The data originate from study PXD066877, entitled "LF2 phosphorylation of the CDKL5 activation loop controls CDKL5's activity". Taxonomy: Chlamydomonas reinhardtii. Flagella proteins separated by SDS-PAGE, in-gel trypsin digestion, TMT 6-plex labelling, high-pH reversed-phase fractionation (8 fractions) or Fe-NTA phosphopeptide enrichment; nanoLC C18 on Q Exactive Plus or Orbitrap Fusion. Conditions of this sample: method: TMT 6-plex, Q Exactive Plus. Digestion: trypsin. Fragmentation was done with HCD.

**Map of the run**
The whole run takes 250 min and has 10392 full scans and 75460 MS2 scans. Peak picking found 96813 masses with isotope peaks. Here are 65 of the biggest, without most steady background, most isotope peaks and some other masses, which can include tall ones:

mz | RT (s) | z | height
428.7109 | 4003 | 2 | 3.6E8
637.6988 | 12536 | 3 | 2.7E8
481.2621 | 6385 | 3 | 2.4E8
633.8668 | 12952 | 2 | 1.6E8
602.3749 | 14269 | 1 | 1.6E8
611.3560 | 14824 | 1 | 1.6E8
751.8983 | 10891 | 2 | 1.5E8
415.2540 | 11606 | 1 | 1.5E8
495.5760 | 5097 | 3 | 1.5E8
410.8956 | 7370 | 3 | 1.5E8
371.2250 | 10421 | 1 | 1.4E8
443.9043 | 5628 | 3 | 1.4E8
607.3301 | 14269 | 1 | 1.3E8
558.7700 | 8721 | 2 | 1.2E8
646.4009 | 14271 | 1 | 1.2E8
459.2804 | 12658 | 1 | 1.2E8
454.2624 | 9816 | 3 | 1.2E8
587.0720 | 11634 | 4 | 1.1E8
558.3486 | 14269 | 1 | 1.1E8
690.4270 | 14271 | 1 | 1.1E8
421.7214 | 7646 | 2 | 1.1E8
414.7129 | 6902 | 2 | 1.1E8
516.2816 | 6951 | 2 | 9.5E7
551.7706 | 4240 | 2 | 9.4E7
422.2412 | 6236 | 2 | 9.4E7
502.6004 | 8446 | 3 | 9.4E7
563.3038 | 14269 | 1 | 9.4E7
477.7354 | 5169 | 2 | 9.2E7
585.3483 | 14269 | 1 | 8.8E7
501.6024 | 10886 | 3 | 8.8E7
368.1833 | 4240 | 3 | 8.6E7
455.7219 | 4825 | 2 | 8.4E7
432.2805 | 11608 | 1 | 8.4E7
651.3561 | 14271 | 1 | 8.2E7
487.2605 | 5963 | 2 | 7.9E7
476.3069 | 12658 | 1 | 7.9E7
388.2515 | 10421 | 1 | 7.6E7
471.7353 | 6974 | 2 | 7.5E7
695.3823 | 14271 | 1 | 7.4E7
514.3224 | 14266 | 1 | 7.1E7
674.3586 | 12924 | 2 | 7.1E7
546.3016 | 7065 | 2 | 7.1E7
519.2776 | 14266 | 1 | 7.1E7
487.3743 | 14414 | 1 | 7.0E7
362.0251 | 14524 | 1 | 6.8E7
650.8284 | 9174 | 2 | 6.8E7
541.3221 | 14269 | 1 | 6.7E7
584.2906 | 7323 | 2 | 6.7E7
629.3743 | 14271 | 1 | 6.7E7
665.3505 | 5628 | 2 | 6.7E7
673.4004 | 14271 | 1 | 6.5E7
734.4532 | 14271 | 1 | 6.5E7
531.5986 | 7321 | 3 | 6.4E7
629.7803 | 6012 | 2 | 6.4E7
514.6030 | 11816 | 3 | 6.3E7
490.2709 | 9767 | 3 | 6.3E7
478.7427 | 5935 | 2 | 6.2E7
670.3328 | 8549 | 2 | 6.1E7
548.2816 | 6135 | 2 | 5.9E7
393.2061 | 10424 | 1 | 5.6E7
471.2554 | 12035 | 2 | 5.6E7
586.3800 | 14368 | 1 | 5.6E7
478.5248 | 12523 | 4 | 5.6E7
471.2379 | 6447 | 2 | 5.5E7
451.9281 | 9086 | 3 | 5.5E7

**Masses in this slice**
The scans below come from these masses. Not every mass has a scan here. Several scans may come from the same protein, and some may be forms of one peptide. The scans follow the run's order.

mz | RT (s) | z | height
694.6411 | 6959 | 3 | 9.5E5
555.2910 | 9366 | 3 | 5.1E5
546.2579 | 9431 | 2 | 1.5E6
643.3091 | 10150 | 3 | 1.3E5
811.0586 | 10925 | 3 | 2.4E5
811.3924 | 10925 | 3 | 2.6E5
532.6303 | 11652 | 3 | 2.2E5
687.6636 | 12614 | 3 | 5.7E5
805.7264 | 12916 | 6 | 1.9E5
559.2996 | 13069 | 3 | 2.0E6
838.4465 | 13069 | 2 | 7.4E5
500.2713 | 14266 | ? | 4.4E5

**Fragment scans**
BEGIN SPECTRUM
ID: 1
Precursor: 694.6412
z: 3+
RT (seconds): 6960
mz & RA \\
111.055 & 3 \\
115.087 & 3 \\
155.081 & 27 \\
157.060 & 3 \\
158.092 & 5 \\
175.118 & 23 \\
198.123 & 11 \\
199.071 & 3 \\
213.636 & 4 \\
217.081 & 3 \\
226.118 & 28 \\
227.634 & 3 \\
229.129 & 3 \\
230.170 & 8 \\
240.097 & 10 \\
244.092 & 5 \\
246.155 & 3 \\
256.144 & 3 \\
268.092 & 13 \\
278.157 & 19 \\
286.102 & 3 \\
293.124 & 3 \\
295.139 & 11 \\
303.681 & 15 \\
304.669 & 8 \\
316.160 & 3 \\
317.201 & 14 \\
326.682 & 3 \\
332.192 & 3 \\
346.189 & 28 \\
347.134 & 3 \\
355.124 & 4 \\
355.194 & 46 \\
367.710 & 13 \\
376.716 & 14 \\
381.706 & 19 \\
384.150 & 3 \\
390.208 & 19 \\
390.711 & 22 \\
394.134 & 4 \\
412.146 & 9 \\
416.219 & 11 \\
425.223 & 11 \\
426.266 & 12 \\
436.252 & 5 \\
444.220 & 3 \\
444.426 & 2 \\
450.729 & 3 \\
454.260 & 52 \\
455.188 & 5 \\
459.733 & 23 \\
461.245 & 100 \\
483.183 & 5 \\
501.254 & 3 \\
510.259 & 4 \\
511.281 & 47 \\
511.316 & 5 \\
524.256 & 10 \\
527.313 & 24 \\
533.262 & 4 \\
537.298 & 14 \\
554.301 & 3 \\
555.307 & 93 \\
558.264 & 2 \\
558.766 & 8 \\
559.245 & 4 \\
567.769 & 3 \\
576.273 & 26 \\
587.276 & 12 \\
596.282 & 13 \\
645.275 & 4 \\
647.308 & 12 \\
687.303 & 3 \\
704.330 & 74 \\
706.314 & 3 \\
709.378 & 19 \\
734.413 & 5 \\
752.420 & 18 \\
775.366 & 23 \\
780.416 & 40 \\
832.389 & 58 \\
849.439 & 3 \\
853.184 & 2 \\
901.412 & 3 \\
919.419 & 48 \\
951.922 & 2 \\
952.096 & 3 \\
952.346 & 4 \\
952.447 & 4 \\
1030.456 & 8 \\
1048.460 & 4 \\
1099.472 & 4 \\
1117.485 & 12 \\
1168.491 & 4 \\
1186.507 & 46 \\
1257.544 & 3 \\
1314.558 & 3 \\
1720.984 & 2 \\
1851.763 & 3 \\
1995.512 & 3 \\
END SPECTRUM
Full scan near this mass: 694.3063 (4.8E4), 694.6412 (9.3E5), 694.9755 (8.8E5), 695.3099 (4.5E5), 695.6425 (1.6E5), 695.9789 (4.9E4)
Assigned peaks: 461.245 [y(5)], 555.307 [b(3)], 704.330 [y(8)], 832.389 [y(10)], 454.260 [b(2)], 919.419 [y(11)], 355.194 [b(5)(2+)], 780.416 [b(6)], 226.118 [int PGA], 346.189 [b(5)-H2O(2+)], 155.081 [int PG], 576.273 [y(6)], 527.313 [a(3)], 175.118 [y(1)], 775.366 [y(9)], 390.711 [b(6)(2+)], 709.378 [b(5)], 390.208 [y(4)], 278.157 [b(3)(2+)], 381.706 [b(6)-H2O(2+)], 752.420 [a(6)], 537.298 [b(3)-H2O], 317.201 [b(1)], 1117.485 [y(13)-H2O], 426.266 [a(2)], 647.308 [y(7)], 425.223 [b(7)-H3PO4(2+)], 230.170 [cleaved tag], 1030.456 [y(12)-H2O], 158.092 [y(1)-NH3], 436.252 [b(2)-H2O], 244.092 [int GAD], 645.275 [b(11)-H2O(2+)], 1048.460 [y(12)], 559.245 [y(6)-NH3], 533.262 [b(9)-H3PO4(2+)], 849.439 [b(7)-H3PO4], 229.129 [y(2)-NH3], 901.412 [y(11)-H2O], 227.634 [b(2)(2+)], 316.160 [y(3)-NH3], 217.081 [int SE], 326.682 [b(4)(2+)], 687.303 [y(8)-NH3], 199.071 [int SE-H2O], 444.220 [y(5)-NH3], 246.155 [y(2)], 558.264 [y(6)-H2O]
Putative IDs:
1. [TMT6plex]-SHTPGAS[Phospho]SESGAGADAGSAR - 75%
2. [TMT6plex]-SHTPGASS[Phospho]ESGAGADAGSAR - 20%

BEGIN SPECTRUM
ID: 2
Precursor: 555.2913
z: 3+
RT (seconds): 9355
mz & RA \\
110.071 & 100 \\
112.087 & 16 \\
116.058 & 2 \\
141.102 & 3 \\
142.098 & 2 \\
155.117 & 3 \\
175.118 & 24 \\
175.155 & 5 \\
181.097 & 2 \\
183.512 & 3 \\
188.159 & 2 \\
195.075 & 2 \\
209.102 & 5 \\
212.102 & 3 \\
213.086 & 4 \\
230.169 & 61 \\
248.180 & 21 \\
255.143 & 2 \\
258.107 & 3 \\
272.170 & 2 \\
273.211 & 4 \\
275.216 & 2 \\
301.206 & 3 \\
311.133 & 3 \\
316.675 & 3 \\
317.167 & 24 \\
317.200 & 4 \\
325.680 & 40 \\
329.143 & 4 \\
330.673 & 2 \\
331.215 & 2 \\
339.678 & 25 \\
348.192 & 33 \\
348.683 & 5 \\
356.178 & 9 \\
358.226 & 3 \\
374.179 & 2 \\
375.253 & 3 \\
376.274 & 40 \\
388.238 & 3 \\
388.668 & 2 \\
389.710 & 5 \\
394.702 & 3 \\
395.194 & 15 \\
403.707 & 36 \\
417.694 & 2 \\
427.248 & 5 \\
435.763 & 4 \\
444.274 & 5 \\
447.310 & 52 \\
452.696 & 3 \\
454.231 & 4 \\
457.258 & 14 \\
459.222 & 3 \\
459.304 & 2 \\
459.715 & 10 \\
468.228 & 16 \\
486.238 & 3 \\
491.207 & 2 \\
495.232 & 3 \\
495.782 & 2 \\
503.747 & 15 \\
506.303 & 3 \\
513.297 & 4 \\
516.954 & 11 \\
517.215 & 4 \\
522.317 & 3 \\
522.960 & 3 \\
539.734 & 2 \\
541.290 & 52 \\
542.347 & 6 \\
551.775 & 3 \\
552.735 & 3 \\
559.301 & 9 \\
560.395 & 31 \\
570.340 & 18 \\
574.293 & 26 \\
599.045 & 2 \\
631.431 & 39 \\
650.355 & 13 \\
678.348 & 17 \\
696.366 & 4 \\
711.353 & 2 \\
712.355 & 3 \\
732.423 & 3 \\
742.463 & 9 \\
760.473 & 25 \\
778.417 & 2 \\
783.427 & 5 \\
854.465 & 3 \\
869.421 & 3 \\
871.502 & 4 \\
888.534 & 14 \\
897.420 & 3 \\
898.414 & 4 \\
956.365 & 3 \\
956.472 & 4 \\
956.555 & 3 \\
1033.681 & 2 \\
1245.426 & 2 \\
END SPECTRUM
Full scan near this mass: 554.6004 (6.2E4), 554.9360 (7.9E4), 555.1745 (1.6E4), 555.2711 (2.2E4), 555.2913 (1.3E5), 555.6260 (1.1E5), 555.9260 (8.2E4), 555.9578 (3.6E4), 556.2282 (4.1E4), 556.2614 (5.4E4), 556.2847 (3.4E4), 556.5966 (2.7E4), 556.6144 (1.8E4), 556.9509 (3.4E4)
Assigned peaks: 110.071 [immonium H], 230.169 [cleaved tag], 541.290 [b(4)-H3PO4], 447.310 [y(2)], 376.274 [y(1)], 631.431 [y(4)], 403.707 [b(6)-H3PO4(2+)], 560.395 [y(3)], 339.678 [b(5)-H3PO4(2+)], 760.473 [y(5)], 678.348 [b(5)-H3PO4], 468.228 [b(7)-H3PO4(2+)], 503.747 [b(8)-H3PO4(2+)], 888.534 [y(6)], 742.463 [y(5)-H2O], 427.248 [b(3)-H3PO4], 435.763 [y(6)-H2O(2+)], 273.211 [a(1)], 513.297 [y(7)(2+)], 871.502 [y(6)-NH3], 329.143 [int QEA], 517.215 [b(7)(2+)], 452.696 [b(6)(2+)], 301.206 [b(1)], 358.226 [b(2)], 258.107 [int QE], 552.735 [b(8)(2+)], 311.133 [int QEA-H2O], 388.668 [b(5)(2+)]
Putative IDs:
1. [TMT6plex]-AGS[Phospho]NHQEALAK[TMT6plex] - 99%

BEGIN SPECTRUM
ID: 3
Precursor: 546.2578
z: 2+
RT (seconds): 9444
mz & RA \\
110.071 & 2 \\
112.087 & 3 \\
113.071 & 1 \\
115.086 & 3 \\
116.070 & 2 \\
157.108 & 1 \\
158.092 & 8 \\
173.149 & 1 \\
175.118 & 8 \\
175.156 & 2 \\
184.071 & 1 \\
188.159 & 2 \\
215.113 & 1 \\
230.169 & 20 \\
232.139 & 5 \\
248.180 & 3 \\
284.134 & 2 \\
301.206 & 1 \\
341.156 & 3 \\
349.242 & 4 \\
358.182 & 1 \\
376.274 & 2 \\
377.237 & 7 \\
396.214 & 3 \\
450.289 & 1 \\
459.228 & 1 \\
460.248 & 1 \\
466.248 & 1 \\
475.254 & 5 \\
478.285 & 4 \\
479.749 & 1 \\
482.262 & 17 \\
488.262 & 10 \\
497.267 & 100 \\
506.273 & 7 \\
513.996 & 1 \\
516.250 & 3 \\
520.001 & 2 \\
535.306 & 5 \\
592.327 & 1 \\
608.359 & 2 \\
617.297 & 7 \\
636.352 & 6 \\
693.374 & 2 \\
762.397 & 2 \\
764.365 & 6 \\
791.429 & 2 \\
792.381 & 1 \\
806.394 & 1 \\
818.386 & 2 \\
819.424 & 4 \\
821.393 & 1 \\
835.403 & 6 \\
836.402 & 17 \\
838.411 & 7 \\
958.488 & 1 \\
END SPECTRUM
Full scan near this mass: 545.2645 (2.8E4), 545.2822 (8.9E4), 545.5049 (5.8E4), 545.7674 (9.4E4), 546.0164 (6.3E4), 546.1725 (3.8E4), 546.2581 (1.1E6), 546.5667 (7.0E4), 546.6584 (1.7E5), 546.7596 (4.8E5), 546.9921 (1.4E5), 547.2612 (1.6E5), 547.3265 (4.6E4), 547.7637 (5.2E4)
Assigned peaks: 497.267 [precursor-H3PO4(2+)], 230.169 [cleaved tag], 175.118 [y(1)], 158.092 [y(1)-NH3], 617.297 [y(7)-H3PO4], 377.237 [b(1)], 636.352 [b(4)], 232.139 [y(2)], 535.306 [b(3)], 349.242 [a(1)], 819.424 [b(7)-H3PO4], 478.285 [b(2)], 112.087 [immonium R-NH3], 516.250 [y(6)-H3PO4], 608.359 [a(4)], 693.374 [b(5)], 762.397 [b(6)-H3PO4], 215.113 [y(2)-NH3], 450.289 [a(2)], 358.182 [y(4)-H3PO4], 157.108 [y(1)-H2O], 459.228 [y(5)-H3PO4]
Putative IDs:
1. [TMT6plex]-FTGTGS[Phospho]GR - 98%

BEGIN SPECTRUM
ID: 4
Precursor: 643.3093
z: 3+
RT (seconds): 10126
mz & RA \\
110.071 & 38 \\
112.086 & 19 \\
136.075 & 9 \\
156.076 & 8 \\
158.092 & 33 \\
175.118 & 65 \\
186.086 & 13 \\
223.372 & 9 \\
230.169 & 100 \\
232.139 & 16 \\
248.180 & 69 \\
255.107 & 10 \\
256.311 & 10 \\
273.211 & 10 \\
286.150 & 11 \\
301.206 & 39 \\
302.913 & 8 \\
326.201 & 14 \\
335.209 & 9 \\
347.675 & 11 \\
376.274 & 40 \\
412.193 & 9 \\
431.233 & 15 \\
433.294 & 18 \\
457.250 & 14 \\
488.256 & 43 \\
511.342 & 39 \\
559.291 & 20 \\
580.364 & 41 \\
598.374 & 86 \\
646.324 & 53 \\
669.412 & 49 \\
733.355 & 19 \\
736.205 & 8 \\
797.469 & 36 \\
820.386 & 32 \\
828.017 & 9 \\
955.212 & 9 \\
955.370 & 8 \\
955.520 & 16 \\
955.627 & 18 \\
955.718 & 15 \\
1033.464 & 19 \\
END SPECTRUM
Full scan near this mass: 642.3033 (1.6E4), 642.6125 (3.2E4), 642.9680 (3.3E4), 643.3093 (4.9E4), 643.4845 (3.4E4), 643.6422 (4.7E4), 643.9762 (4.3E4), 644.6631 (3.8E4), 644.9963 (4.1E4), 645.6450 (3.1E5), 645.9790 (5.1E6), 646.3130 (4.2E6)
Assigned peaks: 230.169 [cleaved tag], 598.374 [b(4)], 175.118 [y(1)], 646.324 [y(8)], 669.412 [b(5)], 488.256 [y(6)], 580.364 [b(4)-H2O], 511.342 [b(3)], 301.206 [b(1)], 797.469 [b(6)], 158.092 [y(1)-NH3], 820.386 [y(10)], 559.291 [y(7)], 112.086 [immonium R-NH3], 733.355 [y(9)], 1033.464 [y(13)-H3PO4], 232.139 [y(2)], 431.233 [y(5)], 186.086 [int QG], 286.150 [y(3)-NH3], 273.211 [a(1)]
Putative IDs:
1. [TMT6plex]-APLSAQGSS[Phospho]SSSAGGAAGR - 50%
2. [TMT6plex]-APLSAQGS[Phospho]SSSSAGGAAGR - 45%

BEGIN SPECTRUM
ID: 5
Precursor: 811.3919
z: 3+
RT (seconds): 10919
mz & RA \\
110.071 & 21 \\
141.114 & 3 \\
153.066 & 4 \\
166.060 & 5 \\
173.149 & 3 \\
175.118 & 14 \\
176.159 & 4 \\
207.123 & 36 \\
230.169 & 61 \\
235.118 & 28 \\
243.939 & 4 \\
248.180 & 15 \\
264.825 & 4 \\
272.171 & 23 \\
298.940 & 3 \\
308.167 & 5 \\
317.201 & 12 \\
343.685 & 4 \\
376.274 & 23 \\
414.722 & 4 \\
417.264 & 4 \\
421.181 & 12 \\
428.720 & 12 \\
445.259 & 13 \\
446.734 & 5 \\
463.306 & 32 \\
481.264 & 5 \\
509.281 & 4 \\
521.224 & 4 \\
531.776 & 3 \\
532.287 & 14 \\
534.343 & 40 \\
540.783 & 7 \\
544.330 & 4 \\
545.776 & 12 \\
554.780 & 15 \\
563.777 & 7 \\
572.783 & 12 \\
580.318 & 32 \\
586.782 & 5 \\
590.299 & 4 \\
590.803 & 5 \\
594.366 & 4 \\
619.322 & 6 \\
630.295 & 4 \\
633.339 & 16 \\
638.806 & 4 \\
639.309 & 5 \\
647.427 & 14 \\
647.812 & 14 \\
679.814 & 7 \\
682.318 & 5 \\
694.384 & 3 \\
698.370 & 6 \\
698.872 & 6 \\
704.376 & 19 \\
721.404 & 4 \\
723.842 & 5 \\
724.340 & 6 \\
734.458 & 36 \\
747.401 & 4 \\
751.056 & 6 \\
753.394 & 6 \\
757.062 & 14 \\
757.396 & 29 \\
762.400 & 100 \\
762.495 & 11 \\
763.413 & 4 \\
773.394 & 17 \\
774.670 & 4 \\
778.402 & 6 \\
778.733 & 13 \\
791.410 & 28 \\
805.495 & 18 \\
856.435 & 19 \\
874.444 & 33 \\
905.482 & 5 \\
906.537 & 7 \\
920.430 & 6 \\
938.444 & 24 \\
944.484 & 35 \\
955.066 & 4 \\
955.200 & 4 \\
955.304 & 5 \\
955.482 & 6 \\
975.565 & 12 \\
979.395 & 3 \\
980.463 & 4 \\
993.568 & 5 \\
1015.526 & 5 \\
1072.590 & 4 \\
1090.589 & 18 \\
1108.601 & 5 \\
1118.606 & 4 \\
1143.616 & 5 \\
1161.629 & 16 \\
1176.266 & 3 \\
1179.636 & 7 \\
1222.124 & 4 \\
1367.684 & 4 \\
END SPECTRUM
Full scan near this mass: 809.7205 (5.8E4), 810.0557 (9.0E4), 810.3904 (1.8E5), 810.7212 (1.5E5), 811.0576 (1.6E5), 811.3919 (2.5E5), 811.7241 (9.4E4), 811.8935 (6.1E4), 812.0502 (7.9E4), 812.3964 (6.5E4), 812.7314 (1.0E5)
Assigned peaks: 230.169 [cleaved tag], 534.343 [y(3)], 734.458 [y(5)], 874.444 [b(7)-CH4SO], 463.306 [y(2)], 791.410 [b(6)], 938.444 [b(7)], 376.274 [y(1)], 110.071 [immonium H], 704.376 [b(5)], 805.495 [y(6)], 1090.589 [y(9)-H3PO4], 773.394 [b(6)-H2O], 633.339 [b(4)], 1161.629 [y(10)-H3PO4], 647.427 [y(4)], 532.287 [b(3)], 778.733 [precursor-H3PO4(3+) iso1], 445.259 [b(2)], 421.181 [int PHAD], 317.201 [b(1)], 975.565 [y(8)-H3PO4], 679.814 [b(11)(2+)], 906.537 [y(7)], 920.430 [b(7)-H2O], 698.872 [y(12)-H3PO4(2+) iso1], 778.402 [precursor-H3PO4(3+)], 698.370 [y(12)-H3PO4(2+)], 586.782 [b(9)(2+)], 763.413 [a(6)], 417.264 [a(2)]
Putative IDs:
1. [TMT6plex]-SQSTASM[Oxidation]PHADS[Phospho]TASLASK[TMT6plex] picked at isotope +1 - 95%

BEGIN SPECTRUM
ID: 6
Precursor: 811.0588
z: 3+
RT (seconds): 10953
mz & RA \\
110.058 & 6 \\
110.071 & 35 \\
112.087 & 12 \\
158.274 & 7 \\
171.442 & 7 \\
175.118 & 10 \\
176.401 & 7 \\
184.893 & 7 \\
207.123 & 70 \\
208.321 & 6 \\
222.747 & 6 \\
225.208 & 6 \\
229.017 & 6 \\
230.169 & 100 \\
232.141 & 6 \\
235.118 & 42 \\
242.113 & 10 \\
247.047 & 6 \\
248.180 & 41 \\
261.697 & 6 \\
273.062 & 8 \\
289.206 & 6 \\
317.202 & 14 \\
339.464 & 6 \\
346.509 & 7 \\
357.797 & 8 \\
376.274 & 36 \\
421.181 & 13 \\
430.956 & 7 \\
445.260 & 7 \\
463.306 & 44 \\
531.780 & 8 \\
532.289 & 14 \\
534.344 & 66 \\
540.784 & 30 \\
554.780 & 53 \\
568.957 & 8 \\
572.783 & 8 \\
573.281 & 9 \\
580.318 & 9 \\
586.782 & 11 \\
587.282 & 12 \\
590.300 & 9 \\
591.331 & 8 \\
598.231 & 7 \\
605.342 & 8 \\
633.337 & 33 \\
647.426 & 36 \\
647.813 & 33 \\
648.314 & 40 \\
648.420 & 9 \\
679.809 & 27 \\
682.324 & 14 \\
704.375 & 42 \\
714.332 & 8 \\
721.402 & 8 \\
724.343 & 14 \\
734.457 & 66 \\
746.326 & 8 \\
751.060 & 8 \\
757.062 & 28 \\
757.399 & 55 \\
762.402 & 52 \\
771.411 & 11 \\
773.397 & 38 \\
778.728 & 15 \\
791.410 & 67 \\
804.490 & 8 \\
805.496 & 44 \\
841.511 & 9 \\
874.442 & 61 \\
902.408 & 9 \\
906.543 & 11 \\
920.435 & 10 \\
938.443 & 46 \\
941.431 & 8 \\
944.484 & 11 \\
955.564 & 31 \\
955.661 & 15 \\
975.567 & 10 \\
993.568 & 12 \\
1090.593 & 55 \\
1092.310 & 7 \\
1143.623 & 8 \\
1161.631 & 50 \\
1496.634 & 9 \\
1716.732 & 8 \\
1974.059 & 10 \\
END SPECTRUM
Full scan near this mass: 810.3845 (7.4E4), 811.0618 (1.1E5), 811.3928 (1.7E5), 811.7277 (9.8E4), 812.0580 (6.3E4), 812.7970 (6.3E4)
Assigned peaks: 230.169 [cleaved tag], 207.123 [int PH-CO], 791.410 [b(6)], 734.457 [y(5)], 534.344 [y(3)], 874.442 [b(7)-CH4SO], 1090.593 [y(9)-H3PO4], 1161.631 [y(10)-H3PO4], 938.443 [b(7)], 805.496 [y(6)], 463.306 [y(2)], 704.375 [b(5)], 235.118 [int PH], 773.397 [b(6)-H2O], 376.274 [y(1)], 647.426 [y(4)], 110.071 [immonium H], 633.337 [b(4)], 679.809 [b(11)(2+)], 317.202 [b(1)], 532.289 [b(3)], 421.181 [int PHAD], 587.282 [b(9)(2+) iso1], 586.782 [b(9)(2+)], 906.543 [y(7)], 975.567 [y(8)-H3PO4], 920.435 [b(7)-H2O], 941.431 [y(16)-H2O(2+)], 605.342 [a(4)], 445.260 [b(2)], 289.206 [a(1)]
Putative IDs:
1. [TMT6plex]-SQSTASM[Oxidation]PHADS[Phospho]TASLASK[TMT6plex] - 98%

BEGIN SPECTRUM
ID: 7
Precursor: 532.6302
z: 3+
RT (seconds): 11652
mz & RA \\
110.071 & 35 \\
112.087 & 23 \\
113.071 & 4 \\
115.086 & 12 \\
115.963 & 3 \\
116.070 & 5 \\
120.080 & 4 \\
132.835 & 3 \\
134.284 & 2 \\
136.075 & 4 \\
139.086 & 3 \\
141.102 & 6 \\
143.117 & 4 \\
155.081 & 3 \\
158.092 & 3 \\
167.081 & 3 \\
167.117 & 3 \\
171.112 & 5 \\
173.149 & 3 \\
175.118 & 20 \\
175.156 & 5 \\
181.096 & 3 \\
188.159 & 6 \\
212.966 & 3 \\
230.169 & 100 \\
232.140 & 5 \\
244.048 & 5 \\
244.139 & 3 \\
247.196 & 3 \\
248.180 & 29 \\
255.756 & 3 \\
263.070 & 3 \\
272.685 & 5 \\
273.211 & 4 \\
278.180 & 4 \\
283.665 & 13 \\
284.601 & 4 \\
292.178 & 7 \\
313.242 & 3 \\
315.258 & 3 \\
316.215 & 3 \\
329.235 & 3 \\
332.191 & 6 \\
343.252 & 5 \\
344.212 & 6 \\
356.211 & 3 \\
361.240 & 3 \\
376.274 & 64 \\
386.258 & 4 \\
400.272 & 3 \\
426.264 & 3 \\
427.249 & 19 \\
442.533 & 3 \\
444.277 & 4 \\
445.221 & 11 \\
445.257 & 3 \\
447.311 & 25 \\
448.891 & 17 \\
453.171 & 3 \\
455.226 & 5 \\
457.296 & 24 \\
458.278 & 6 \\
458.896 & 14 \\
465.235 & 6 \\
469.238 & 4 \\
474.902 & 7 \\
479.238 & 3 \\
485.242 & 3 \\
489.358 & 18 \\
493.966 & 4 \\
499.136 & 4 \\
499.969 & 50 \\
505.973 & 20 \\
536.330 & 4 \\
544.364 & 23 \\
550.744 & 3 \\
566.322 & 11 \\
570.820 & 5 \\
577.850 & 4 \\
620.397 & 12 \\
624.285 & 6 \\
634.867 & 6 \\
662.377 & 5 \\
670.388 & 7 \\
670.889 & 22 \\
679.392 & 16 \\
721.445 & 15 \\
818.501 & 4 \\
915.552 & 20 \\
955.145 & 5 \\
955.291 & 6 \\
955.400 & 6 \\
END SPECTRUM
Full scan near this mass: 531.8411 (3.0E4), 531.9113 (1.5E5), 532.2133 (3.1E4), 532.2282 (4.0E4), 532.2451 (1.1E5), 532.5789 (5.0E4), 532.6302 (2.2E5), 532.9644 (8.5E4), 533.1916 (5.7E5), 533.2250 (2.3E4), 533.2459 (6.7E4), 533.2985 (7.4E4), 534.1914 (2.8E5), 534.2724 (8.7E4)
Assigned peaks: 230.169 [cleaved tag], 376.274 [y(1)], 499.969 [precursor-H3PO4(3+)], 112.087 [immonium R-NH3], 915.552 [y(6)], 427.249 [b(2)-H3PO4], 489.358 [y(2)], 721.445 [y(4)], 620.397 [y(3)], 292.178 [b(3)-H3PO4(2+)], 458.278 [y(6)(2+)], 344.212 [b(1)], 536.330 [y(7)(2+)], 818.501 [y(5)], 577.850 [y(8)-H3PO4(2+)], 316.215 [a(1)]
Putative IDs:
1. [TMT6plex]-NT[Phospho]RPPTMIK[TMT6plex] - 99%

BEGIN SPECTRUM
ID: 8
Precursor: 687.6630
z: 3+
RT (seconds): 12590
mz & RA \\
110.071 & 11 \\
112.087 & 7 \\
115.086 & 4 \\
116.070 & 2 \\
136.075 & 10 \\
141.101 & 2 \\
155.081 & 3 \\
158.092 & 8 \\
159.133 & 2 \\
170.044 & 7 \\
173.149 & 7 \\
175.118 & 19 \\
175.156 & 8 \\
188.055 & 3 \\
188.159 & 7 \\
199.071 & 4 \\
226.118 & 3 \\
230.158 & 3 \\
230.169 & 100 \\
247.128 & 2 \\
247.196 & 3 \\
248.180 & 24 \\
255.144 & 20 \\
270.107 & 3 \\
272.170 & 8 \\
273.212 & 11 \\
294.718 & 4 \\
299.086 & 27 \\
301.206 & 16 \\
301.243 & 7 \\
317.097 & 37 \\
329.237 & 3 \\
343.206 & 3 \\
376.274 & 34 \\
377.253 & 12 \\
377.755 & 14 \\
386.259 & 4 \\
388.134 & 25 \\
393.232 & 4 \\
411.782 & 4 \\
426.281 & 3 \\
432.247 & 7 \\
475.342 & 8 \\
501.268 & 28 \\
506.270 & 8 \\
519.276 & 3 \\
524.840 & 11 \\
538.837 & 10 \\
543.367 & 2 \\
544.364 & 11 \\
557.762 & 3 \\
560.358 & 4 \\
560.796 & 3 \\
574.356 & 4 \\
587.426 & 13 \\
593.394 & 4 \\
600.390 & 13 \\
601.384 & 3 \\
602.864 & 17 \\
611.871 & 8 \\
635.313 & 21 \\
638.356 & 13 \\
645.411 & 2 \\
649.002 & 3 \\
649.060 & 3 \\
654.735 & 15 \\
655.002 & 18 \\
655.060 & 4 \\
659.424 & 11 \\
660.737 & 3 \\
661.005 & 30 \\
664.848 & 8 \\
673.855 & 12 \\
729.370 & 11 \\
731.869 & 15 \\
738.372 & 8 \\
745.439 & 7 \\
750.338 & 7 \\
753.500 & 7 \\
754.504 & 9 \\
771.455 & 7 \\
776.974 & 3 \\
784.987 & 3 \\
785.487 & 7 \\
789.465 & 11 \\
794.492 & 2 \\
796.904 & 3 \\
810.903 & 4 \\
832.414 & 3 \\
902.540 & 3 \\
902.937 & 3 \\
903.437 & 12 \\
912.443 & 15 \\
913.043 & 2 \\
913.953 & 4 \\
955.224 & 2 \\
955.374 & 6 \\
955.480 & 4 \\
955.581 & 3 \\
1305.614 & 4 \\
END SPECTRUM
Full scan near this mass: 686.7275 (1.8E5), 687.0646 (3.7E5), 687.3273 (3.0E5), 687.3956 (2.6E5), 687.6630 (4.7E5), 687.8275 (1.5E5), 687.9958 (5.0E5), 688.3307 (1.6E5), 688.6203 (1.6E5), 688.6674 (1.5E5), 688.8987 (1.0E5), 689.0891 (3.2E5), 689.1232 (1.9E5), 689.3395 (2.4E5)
Assigned peaks: 230.169 [cleaved tag], 501.268 [b(3)-H3PO4], 635.313 [y(5)], 255.144 [y(2)-NH3], 175.118 [y(1)], 655.002 [precursor-H3PO4(3+)], 301.206 [b(1)], 731.869 [y(10)(2+)], 729.370 [b(9)-H3PO4(2+)], 273.212 [a(1)], 136.075 [immonium Y], 272.170 [y(2)], 506.270 [y(4)], 664.848 [b(8)-H3PO4(2+)], 158.092 [y(1)-NH3], 112.087 [immonium R-NH3], 432.247 [b(2)], 750.338 [y(6)], 810.903 [b(10)-H3PO4(2+)], 343.206 [y(3)]
Putative IDs:
1. [TMT6plex]-AMS[Phospho]PEK[TMT6plex]EDEYAPR - 99%

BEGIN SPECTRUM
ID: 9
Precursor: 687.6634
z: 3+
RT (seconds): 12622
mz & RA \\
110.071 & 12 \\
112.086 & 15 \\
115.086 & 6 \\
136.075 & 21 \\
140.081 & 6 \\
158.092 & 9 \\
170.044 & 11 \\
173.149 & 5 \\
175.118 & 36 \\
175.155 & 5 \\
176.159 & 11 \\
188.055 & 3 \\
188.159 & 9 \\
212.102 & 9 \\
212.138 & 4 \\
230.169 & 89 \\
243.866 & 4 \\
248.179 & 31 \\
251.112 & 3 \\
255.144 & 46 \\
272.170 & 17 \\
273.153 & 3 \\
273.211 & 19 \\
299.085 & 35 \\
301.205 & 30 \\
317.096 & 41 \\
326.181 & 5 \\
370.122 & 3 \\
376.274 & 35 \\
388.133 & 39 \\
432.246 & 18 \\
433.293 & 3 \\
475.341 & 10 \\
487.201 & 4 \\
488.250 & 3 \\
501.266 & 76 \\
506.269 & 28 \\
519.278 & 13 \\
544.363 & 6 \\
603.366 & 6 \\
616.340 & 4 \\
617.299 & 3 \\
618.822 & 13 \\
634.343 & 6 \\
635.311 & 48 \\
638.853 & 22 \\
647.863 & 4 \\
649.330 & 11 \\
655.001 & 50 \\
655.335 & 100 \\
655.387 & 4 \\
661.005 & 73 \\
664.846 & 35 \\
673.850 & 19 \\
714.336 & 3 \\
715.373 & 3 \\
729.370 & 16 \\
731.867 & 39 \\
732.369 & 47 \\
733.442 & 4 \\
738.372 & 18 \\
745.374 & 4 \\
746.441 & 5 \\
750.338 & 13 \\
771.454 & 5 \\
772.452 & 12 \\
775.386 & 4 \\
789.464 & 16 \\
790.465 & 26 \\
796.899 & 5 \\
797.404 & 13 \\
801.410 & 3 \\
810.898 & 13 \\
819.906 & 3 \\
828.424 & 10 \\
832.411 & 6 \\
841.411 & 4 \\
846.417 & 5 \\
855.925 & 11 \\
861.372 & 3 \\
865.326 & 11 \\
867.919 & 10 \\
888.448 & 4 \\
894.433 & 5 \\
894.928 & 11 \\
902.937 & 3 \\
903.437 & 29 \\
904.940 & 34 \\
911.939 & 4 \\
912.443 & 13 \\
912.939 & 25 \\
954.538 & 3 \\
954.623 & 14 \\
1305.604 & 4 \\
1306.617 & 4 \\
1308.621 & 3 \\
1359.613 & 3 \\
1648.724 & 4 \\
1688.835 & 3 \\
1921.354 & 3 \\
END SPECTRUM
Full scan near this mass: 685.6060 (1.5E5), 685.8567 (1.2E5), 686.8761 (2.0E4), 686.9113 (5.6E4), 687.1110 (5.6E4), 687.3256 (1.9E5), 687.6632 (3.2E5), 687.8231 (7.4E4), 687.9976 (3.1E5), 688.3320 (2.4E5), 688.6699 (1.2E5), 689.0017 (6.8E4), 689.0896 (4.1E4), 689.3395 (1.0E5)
Same precursor as scan 8. Recurring here: scan 8's b(1), b(2), y(1), y(2), y(4), y(5), y(6) and y(10)(2+).
Assigned peaks: 655.335 [precursor-H3PO4(3+) iso1], 230.169 [cleaved tag], 501.266 [b(3)-H3PO4], 655.001 [precursor-H3PO4(3+)], 635.311 [y(5)], 732.369 [y(10)(2+) iso1], 255.144 [y(2)-NH3], 731.867 [y(10)(2+)], 175.118 [y(1)], 664.846 [b(8)-H3PO4(2+)], 301.205 [b(1)], 506.269 [y(4)], 136.075 [immonium Y], 273.211 [a(1)], 432.246 [b(2)], 272.170 [y(2)], 729.370 [b(9)-H3PO4(2+)], 112.086 [immonium R-NH3], 618.822 [y(8)(2+)], 810.898 [b(10)-H3PO4(2+)], 750.338 [y(6)], 828.424 [int PEK[TMT6plex]ED], 158.092 [y(1)-NH3], 326.181 [y(3)-NH3], 846.417 [b(11)-H3PO4(2+)], 488.250 [y(10)(3+)], 617.299 [y(5)-H2O], 861.372 [y(7)-H2O]
Putative IDs:
1. [TMT6plex]-AMS[Phospho]PEK[TMT6plex]EDEYAPR - 99%

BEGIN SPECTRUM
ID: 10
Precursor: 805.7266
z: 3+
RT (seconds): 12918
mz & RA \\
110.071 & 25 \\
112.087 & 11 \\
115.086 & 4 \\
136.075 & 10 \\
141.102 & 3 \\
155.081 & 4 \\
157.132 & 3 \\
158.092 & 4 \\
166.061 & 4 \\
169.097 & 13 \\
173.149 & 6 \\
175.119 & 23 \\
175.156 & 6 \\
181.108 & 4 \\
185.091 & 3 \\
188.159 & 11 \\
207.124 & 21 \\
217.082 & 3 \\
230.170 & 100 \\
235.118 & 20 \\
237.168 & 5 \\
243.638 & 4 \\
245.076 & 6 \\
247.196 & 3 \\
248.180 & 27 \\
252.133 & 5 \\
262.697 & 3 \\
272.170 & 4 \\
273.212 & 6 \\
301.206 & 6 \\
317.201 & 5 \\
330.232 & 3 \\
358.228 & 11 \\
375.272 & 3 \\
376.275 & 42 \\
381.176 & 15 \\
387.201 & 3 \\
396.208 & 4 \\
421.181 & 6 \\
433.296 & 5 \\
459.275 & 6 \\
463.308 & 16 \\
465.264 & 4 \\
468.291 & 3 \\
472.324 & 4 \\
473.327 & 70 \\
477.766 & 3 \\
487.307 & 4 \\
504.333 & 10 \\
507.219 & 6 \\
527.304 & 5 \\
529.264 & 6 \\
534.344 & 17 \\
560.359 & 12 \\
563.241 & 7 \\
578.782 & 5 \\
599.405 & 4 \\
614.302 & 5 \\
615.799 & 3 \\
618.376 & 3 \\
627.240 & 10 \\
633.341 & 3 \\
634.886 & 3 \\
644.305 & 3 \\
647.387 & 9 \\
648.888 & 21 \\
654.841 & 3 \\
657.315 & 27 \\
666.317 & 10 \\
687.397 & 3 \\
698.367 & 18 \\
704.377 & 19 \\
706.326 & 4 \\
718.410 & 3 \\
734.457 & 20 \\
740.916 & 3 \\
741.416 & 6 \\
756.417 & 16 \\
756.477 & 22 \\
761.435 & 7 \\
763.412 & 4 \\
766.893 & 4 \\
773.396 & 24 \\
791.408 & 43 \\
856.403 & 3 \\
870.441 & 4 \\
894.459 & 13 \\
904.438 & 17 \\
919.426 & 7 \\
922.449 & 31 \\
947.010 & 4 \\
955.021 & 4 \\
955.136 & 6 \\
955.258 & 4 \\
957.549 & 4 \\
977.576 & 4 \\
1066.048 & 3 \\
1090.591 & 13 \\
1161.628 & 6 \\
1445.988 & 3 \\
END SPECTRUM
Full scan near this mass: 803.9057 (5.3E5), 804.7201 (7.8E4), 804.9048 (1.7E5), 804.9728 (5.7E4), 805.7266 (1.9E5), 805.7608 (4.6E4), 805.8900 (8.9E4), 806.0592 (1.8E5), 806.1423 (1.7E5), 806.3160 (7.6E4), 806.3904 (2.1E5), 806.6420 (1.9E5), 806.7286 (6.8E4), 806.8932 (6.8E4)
Relative to scan 6, the neutral mass is about 16.00 Da lighter. Recurring here: that scan's b(1), b(4), b(5), b(6), y(1), y(2), y(3) and y(5). Moved by the same mass, divided by the ion's charge: scan 6's b(7) to 922.449, b(9)(2+) to 578.782.
Assigned peaks: 230.170 [cleaved tag], 791.408 [b(6)], 376.275 [y(1)], 922.449 [b(7)], 110.071 [immonium H], 773.396 [b(6)-H2O], 734.457 [y(5)], 704.377 [b(5)], 534.344 [y(3)], 904.438 [b(7)-H2O], 463.308 [y(2)], 894.459 [a(7)], 1090.591 [y(9)-H3PO4], 1161.628 [y(10)-H3PO4], 421.181 [int PHAD], 614.302 [b(10)(2+)], 578.782 [b(9)(2+)], 317.201 [b(1)], 763.412 [a(6)], 706.326 [b(12)-H3PO4(2+)], 856.403 [y(14)(2+)], 633.341 [b(4)]
Putative IDs:
1. [TMT6plex]-SQSTASMPHADS[Phospho]TASLASK[TMT6plex] - 90%
2. [TMT6plex]-SQSTASMPHADST[Phospho]ASLASK[TMT6plex] - 5%

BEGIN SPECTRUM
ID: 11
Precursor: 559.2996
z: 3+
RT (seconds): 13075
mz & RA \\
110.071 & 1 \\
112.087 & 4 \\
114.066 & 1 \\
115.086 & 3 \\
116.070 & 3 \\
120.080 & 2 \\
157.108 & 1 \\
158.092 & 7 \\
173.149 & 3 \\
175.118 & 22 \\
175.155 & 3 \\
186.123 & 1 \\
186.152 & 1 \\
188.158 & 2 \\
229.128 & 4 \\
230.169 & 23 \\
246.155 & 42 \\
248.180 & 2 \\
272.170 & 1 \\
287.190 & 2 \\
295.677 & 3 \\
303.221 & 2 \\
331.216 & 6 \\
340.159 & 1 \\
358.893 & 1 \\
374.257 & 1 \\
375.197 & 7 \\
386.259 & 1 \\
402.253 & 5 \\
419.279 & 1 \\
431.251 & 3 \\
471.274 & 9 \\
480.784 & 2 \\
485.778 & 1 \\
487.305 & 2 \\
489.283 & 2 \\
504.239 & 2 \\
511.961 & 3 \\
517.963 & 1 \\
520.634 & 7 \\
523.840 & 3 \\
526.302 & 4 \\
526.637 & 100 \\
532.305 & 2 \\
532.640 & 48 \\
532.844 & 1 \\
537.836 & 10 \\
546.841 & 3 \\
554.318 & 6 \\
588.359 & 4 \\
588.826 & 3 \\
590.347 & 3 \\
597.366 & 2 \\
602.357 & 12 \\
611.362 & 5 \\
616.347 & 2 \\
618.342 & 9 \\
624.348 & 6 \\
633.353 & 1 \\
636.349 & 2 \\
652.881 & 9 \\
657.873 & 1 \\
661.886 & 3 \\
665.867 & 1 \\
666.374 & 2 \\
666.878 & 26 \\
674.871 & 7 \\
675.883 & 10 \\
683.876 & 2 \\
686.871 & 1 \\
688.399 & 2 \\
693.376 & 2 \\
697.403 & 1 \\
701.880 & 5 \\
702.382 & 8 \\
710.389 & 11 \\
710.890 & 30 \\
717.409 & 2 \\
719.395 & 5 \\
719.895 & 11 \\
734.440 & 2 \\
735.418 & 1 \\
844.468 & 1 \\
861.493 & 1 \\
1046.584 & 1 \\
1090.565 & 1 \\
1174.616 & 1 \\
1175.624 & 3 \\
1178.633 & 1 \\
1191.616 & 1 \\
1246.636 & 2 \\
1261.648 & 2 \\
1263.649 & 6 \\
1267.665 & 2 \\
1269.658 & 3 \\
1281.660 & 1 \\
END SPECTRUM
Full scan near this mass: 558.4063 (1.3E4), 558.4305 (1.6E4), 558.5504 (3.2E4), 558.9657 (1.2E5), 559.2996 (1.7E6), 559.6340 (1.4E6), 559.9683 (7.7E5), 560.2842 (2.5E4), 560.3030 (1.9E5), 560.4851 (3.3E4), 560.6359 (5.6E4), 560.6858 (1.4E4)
Assigned peaks: 526.637 [precursor-H3PO4(3+)], 246.155 [y(2)], 666.878 [b(8)-H3PO4(2+)], 230.169 [cleaved tag], 175.118 [y(1)], 602.357 [b(7)-H3PO4(2+)], 537.836 [b(6)-H3PO4(2+)], 618.342 [b(4)-H3PO4], 471.274 [b(3)-H3PO4], 375.197 [y(3)], 158.092 [y(1)-NH3], 624.348 [y(9)-H3PO4(2+)], 554.318 [y(7)(2+)], 331.216 [b(1)], 402.253 [b(2)], 229.128 [y(2)-NH3], 112.087 [immonium R-NH3], 588.826 [y(8)-H3PO4(2+)], 431.251 [y(5)(2+)], 120.080 [immonium F], 717.409 [b(5)-H3PO4], 504.239 [y(4)], 303.221 [a(1)], 480.784 [y(6)(2+)], 487.305 [int K[TMT6plex]E], 616.347 [int K[TMT6plex]EE], 374.257 [a(2)], 157.108 [y(1)-H2O], 861.493 [y(5)], 844.468 [y(5)-NH3]
Putative IDs:
1. [TMT6plex]-TAS[Phospho]FVK[TMT6plex]EEAR - 99%

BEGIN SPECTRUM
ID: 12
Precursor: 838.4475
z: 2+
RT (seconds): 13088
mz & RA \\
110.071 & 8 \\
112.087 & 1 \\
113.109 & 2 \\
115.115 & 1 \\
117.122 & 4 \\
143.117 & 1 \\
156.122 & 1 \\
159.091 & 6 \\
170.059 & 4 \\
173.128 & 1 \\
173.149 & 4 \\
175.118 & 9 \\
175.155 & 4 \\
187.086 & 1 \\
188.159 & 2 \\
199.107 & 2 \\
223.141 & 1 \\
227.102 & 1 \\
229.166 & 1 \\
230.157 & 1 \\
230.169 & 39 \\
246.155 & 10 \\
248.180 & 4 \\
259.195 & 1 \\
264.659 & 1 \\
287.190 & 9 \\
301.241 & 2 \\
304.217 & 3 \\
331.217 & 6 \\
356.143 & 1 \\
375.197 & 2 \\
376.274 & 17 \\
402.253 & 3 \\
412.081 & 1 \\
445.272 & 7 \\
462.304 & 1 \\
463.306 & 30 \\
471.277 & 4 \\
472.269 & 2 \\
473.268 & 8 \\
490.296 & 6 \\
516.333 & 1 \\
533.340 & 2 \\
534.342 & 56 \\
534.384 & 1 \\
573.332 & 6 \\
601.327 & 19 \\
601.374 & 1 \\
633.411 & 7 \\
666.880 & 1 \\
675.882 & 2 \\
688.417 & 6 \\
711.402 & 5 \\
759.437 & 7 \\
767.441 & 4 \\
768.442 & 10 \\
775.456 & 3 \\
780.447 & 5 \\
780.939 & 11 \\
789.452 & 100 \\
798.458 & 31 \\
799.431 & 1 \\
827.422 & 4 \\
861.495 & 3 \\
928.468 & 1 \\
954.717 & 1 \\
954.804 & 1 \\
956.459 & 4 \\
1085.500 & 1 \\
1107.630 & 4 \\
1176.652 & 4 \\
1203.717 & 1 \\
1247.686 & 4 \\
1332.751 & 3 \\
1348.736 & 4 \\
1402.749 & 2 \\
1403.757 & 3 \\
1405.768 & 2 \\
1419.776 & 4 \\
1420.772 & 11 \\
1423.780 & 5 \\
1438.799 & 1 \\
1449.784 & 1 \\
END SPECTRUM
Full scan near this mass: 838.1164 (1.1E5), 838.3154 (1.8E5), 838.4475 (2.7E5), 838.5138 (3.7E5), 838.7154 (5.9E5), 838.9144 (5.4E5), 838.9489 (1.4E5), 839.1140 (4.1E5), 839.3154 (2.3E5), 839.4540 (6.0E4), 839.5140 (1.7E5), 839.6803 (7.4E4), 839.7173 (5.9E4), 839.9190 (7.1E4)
Same neutral mass as scan 11, in a different charge state and at about the same time. Shared peaks include scan 11's b(1), b(2), y(1), y(2), y(3) and y(5).
Assigned peaks: 789.452 [precursor-H3PO4(2+)], 230.169 [cleaved tag], 246.155 [y(2)], 175.118 [y(1)], 331.217 [b(1)], 471.277 [b(3)-H3PO4], 1176.652 [y(8)-H3PO4], 1107.630 [y(7)], 1247.686 [y(9)-H3PO4], 402.253 [b(2)], 1332.751 [b(8)-H3PO4], 861.495 [y(5)], 472.269 [y(6)-NH3(2+)], 375.197 [y(3)], 1203.717 [b(7)-H3PO4], 112.087 [immonium R-NH3], 666.880 [b(8)-H3PO4(2+)]
Putative IDs:
1. [TMT6plex]-TAS[Phospho]FVK[TMT6plex]EEAR - 99%

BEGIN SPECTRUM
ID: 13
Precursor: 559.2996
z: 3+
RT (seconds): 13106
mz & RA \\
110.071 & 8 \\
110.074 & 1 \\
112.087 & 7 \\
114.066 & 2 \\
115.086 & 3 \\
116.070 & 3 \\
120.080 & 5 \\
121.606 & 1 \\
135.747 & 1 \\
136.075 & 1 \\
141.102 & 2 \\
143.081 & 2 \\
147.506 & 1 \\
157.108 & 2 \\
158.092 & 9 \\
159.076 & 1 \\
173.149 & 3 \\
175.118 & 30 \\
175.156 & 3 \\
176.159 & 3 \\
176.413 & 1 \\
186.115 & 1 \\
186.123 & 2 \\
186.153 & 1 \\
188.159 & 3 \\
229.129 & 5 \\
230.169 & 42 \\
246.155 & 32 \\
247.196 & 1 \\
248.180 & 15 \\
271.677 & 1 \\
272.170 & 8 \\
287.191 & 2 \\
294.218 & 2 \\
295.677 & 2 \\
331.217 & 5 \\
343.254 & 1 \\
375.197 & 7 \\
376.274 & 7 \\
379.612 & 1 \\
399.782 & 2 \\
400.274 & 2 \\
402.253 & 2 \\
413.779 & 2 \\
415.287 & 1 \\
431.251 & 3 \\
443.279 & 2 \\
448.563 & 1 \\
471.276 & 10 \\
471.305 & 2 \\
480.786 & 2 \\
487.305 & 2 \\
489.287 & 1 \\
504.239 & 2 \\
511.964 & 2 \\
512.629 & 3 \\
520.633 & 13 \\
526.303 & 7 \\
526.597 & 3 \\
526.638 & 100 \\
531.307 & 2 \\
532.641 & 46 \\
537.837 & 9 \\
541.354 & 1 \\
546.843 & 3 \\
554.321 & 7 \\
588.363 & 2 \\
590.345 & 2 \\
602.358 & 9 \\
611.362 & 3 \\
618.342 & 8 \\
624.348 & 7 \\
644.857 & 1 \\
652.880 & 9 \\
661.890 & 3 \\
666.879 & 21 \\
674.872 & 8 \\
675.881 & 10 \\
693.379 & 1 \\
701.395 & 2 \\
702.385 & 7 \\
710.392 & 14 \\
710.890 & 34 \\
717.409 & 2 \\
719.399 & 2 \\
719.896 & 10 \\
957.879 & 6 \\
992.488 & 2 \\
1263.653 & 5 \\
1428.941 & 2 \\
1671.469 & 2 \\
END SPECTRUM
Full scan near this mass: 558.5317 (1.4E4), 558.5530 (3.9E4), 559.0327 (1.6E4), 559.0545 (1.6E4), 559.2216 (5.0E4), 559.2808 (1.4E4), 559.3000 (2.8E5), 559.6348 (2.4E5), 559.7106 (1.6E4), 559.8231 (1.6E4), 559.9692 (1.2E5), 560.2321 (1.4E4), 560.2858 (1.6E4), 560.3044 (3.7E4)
The same precursor as scan 11. Recurring here: that scan's b(2), y(1), y(2), y(3), y(4), y(5)(2+), y(6)(2+) and y(7)(2+).
Assigned peaks: 526.638 [precursor-H3PO4(3+)], 230.169 [cleaved tag], 246.155 [y(2)], 175.118 [y(1)], 666.879 [b(8)-H3PO4(2+)], 471.276 [b(3)-H3PO4], 158.092 [y(1)-NH3], 537.837 [b(6)-H3PO4(2+)], 602.358 [b(7)-H3PO4(2+)], 618.342 [b(4)-H3PO4], 375.197 [y(3)], 554.321 [y(7)(2+)], 624.348 [y(9)-H3PO4(2+)], 112.087 [immonium R-NH3], 229.129 [y(2)-NH3], 120.080 [immonium F], 331.217 [b(1)], 431.251 [y(5)(2+)], 402.253 [b(2)], 717.409 [b(5)-H3PO4], 504.239 [y(4)], 480.786 [y(6)(2+)], 157.108 [y(1)-H2O], 487.305 [int K[TMT6plex]E]
Putative IDs:
1. [TMT6plex]-TAS[Phospho]FVK[TMT6plex]EEAR - 99%

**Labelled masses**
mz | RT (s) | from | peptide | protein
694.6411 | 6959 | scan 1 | [TMT6plex]-SHTPGAS[Phospho]SESGAGADAGSAR (site uncertain) | Peptidase S9 prolyl oligopeptidase catalytic domain-containing protein (A0A2K3CVC6)
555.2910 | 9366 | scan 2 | [TMT6plex]-AGS[Phospho]NHQEALAK[TMT6plex] | Voltage-gated Ca2+ channel, alpha subunit (A0A2K3CQ96)
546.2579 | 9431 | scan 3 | [TMT6plex]-FTGTGS[Phospho]GR | Voltage-gated Ca2+ channel, alpha subunit (A0A2K3CQ96)
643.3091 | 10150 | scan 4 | [TMT6plex]-APLSAQGSS[Phospho]SSSAGGAAGR (site uncertain) | Peptidase S9 prolyl oligopeptidase catalytic domain-containing protein (A0A2K3CVC6)
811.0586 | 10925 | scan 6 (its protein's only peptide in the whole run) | [TMT6plex]-SQSTASM[Oxidation]PHADS[Phospho]TASLASK[TMT6plex] | ABC transporter domain-containing protein (A0A2K3D802) (rests on one peptide)
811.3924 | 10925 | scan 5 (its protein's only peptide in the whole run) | [TMT6plex]-SQSTASM[Oxidation]PHADS[Phospho]TASLASK[TMT6plex] picked at isotope +1 | ABC transporter domain-containing protein (A0A2K3D802) (rests on one peptide)
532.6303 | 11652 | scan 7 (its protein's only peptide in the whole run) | [TMT6plex]-NT[Phospho]RPPTMIK[TMT6plex] | Uncharacterized protein (A0A2K3DTN6) (rests on one peptide)
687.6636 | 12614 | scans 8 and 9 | [TMT6plex]-AMS[Phospho]PEK[TMT6plex]EDEYAPR | Voltage-gated Ca2+ channel, alpha subunit (A0A2K3CQ96)
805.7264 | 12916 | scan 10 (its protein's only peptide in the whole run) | [TMT6plex]-SQSTASMPHADS[Phospho]TASLASK[TMT6plex] (site uncertain) | ABC transporter domain-containing protein (A0A2K3D802) (rests on one peptide)
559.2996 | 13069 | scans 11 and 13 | [TMT6plex]-TAS[Phospho]FVK[TMT6plex]EEAR | Voltage-gated Ca2+ channel, alpha subunit (A0A2K3CQ96)
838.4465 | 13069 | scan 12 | [TMT6plex]-TAS[Phospho]FVK[TMT6plex]EEAR | Voltage-gated Ca2+ channel, alpha subunit (A0A2K3CQ96)
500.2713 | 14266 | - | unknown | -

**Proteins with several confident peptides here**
- Scans 1 and 4: 2 peptides of Peptidase S9 prolyl oligopeptidase catalytic domain-containing protein (CHLRE_16g676500v5, A0A2K3CVC6). These scans cover residues 339-358 and 747-765 of its 1131 residues.
- Scans 2, 3, 8, 9, 11, 12 and 13: 4 peptides of Voltage-gated Ca2+ channel, alpha subunit (CHLRE_17g720600v5, A0A2K3CQ96). These scans cover residues 86-98, 860-869, 1778-1785 and 1988-1998 of its 2253 residues.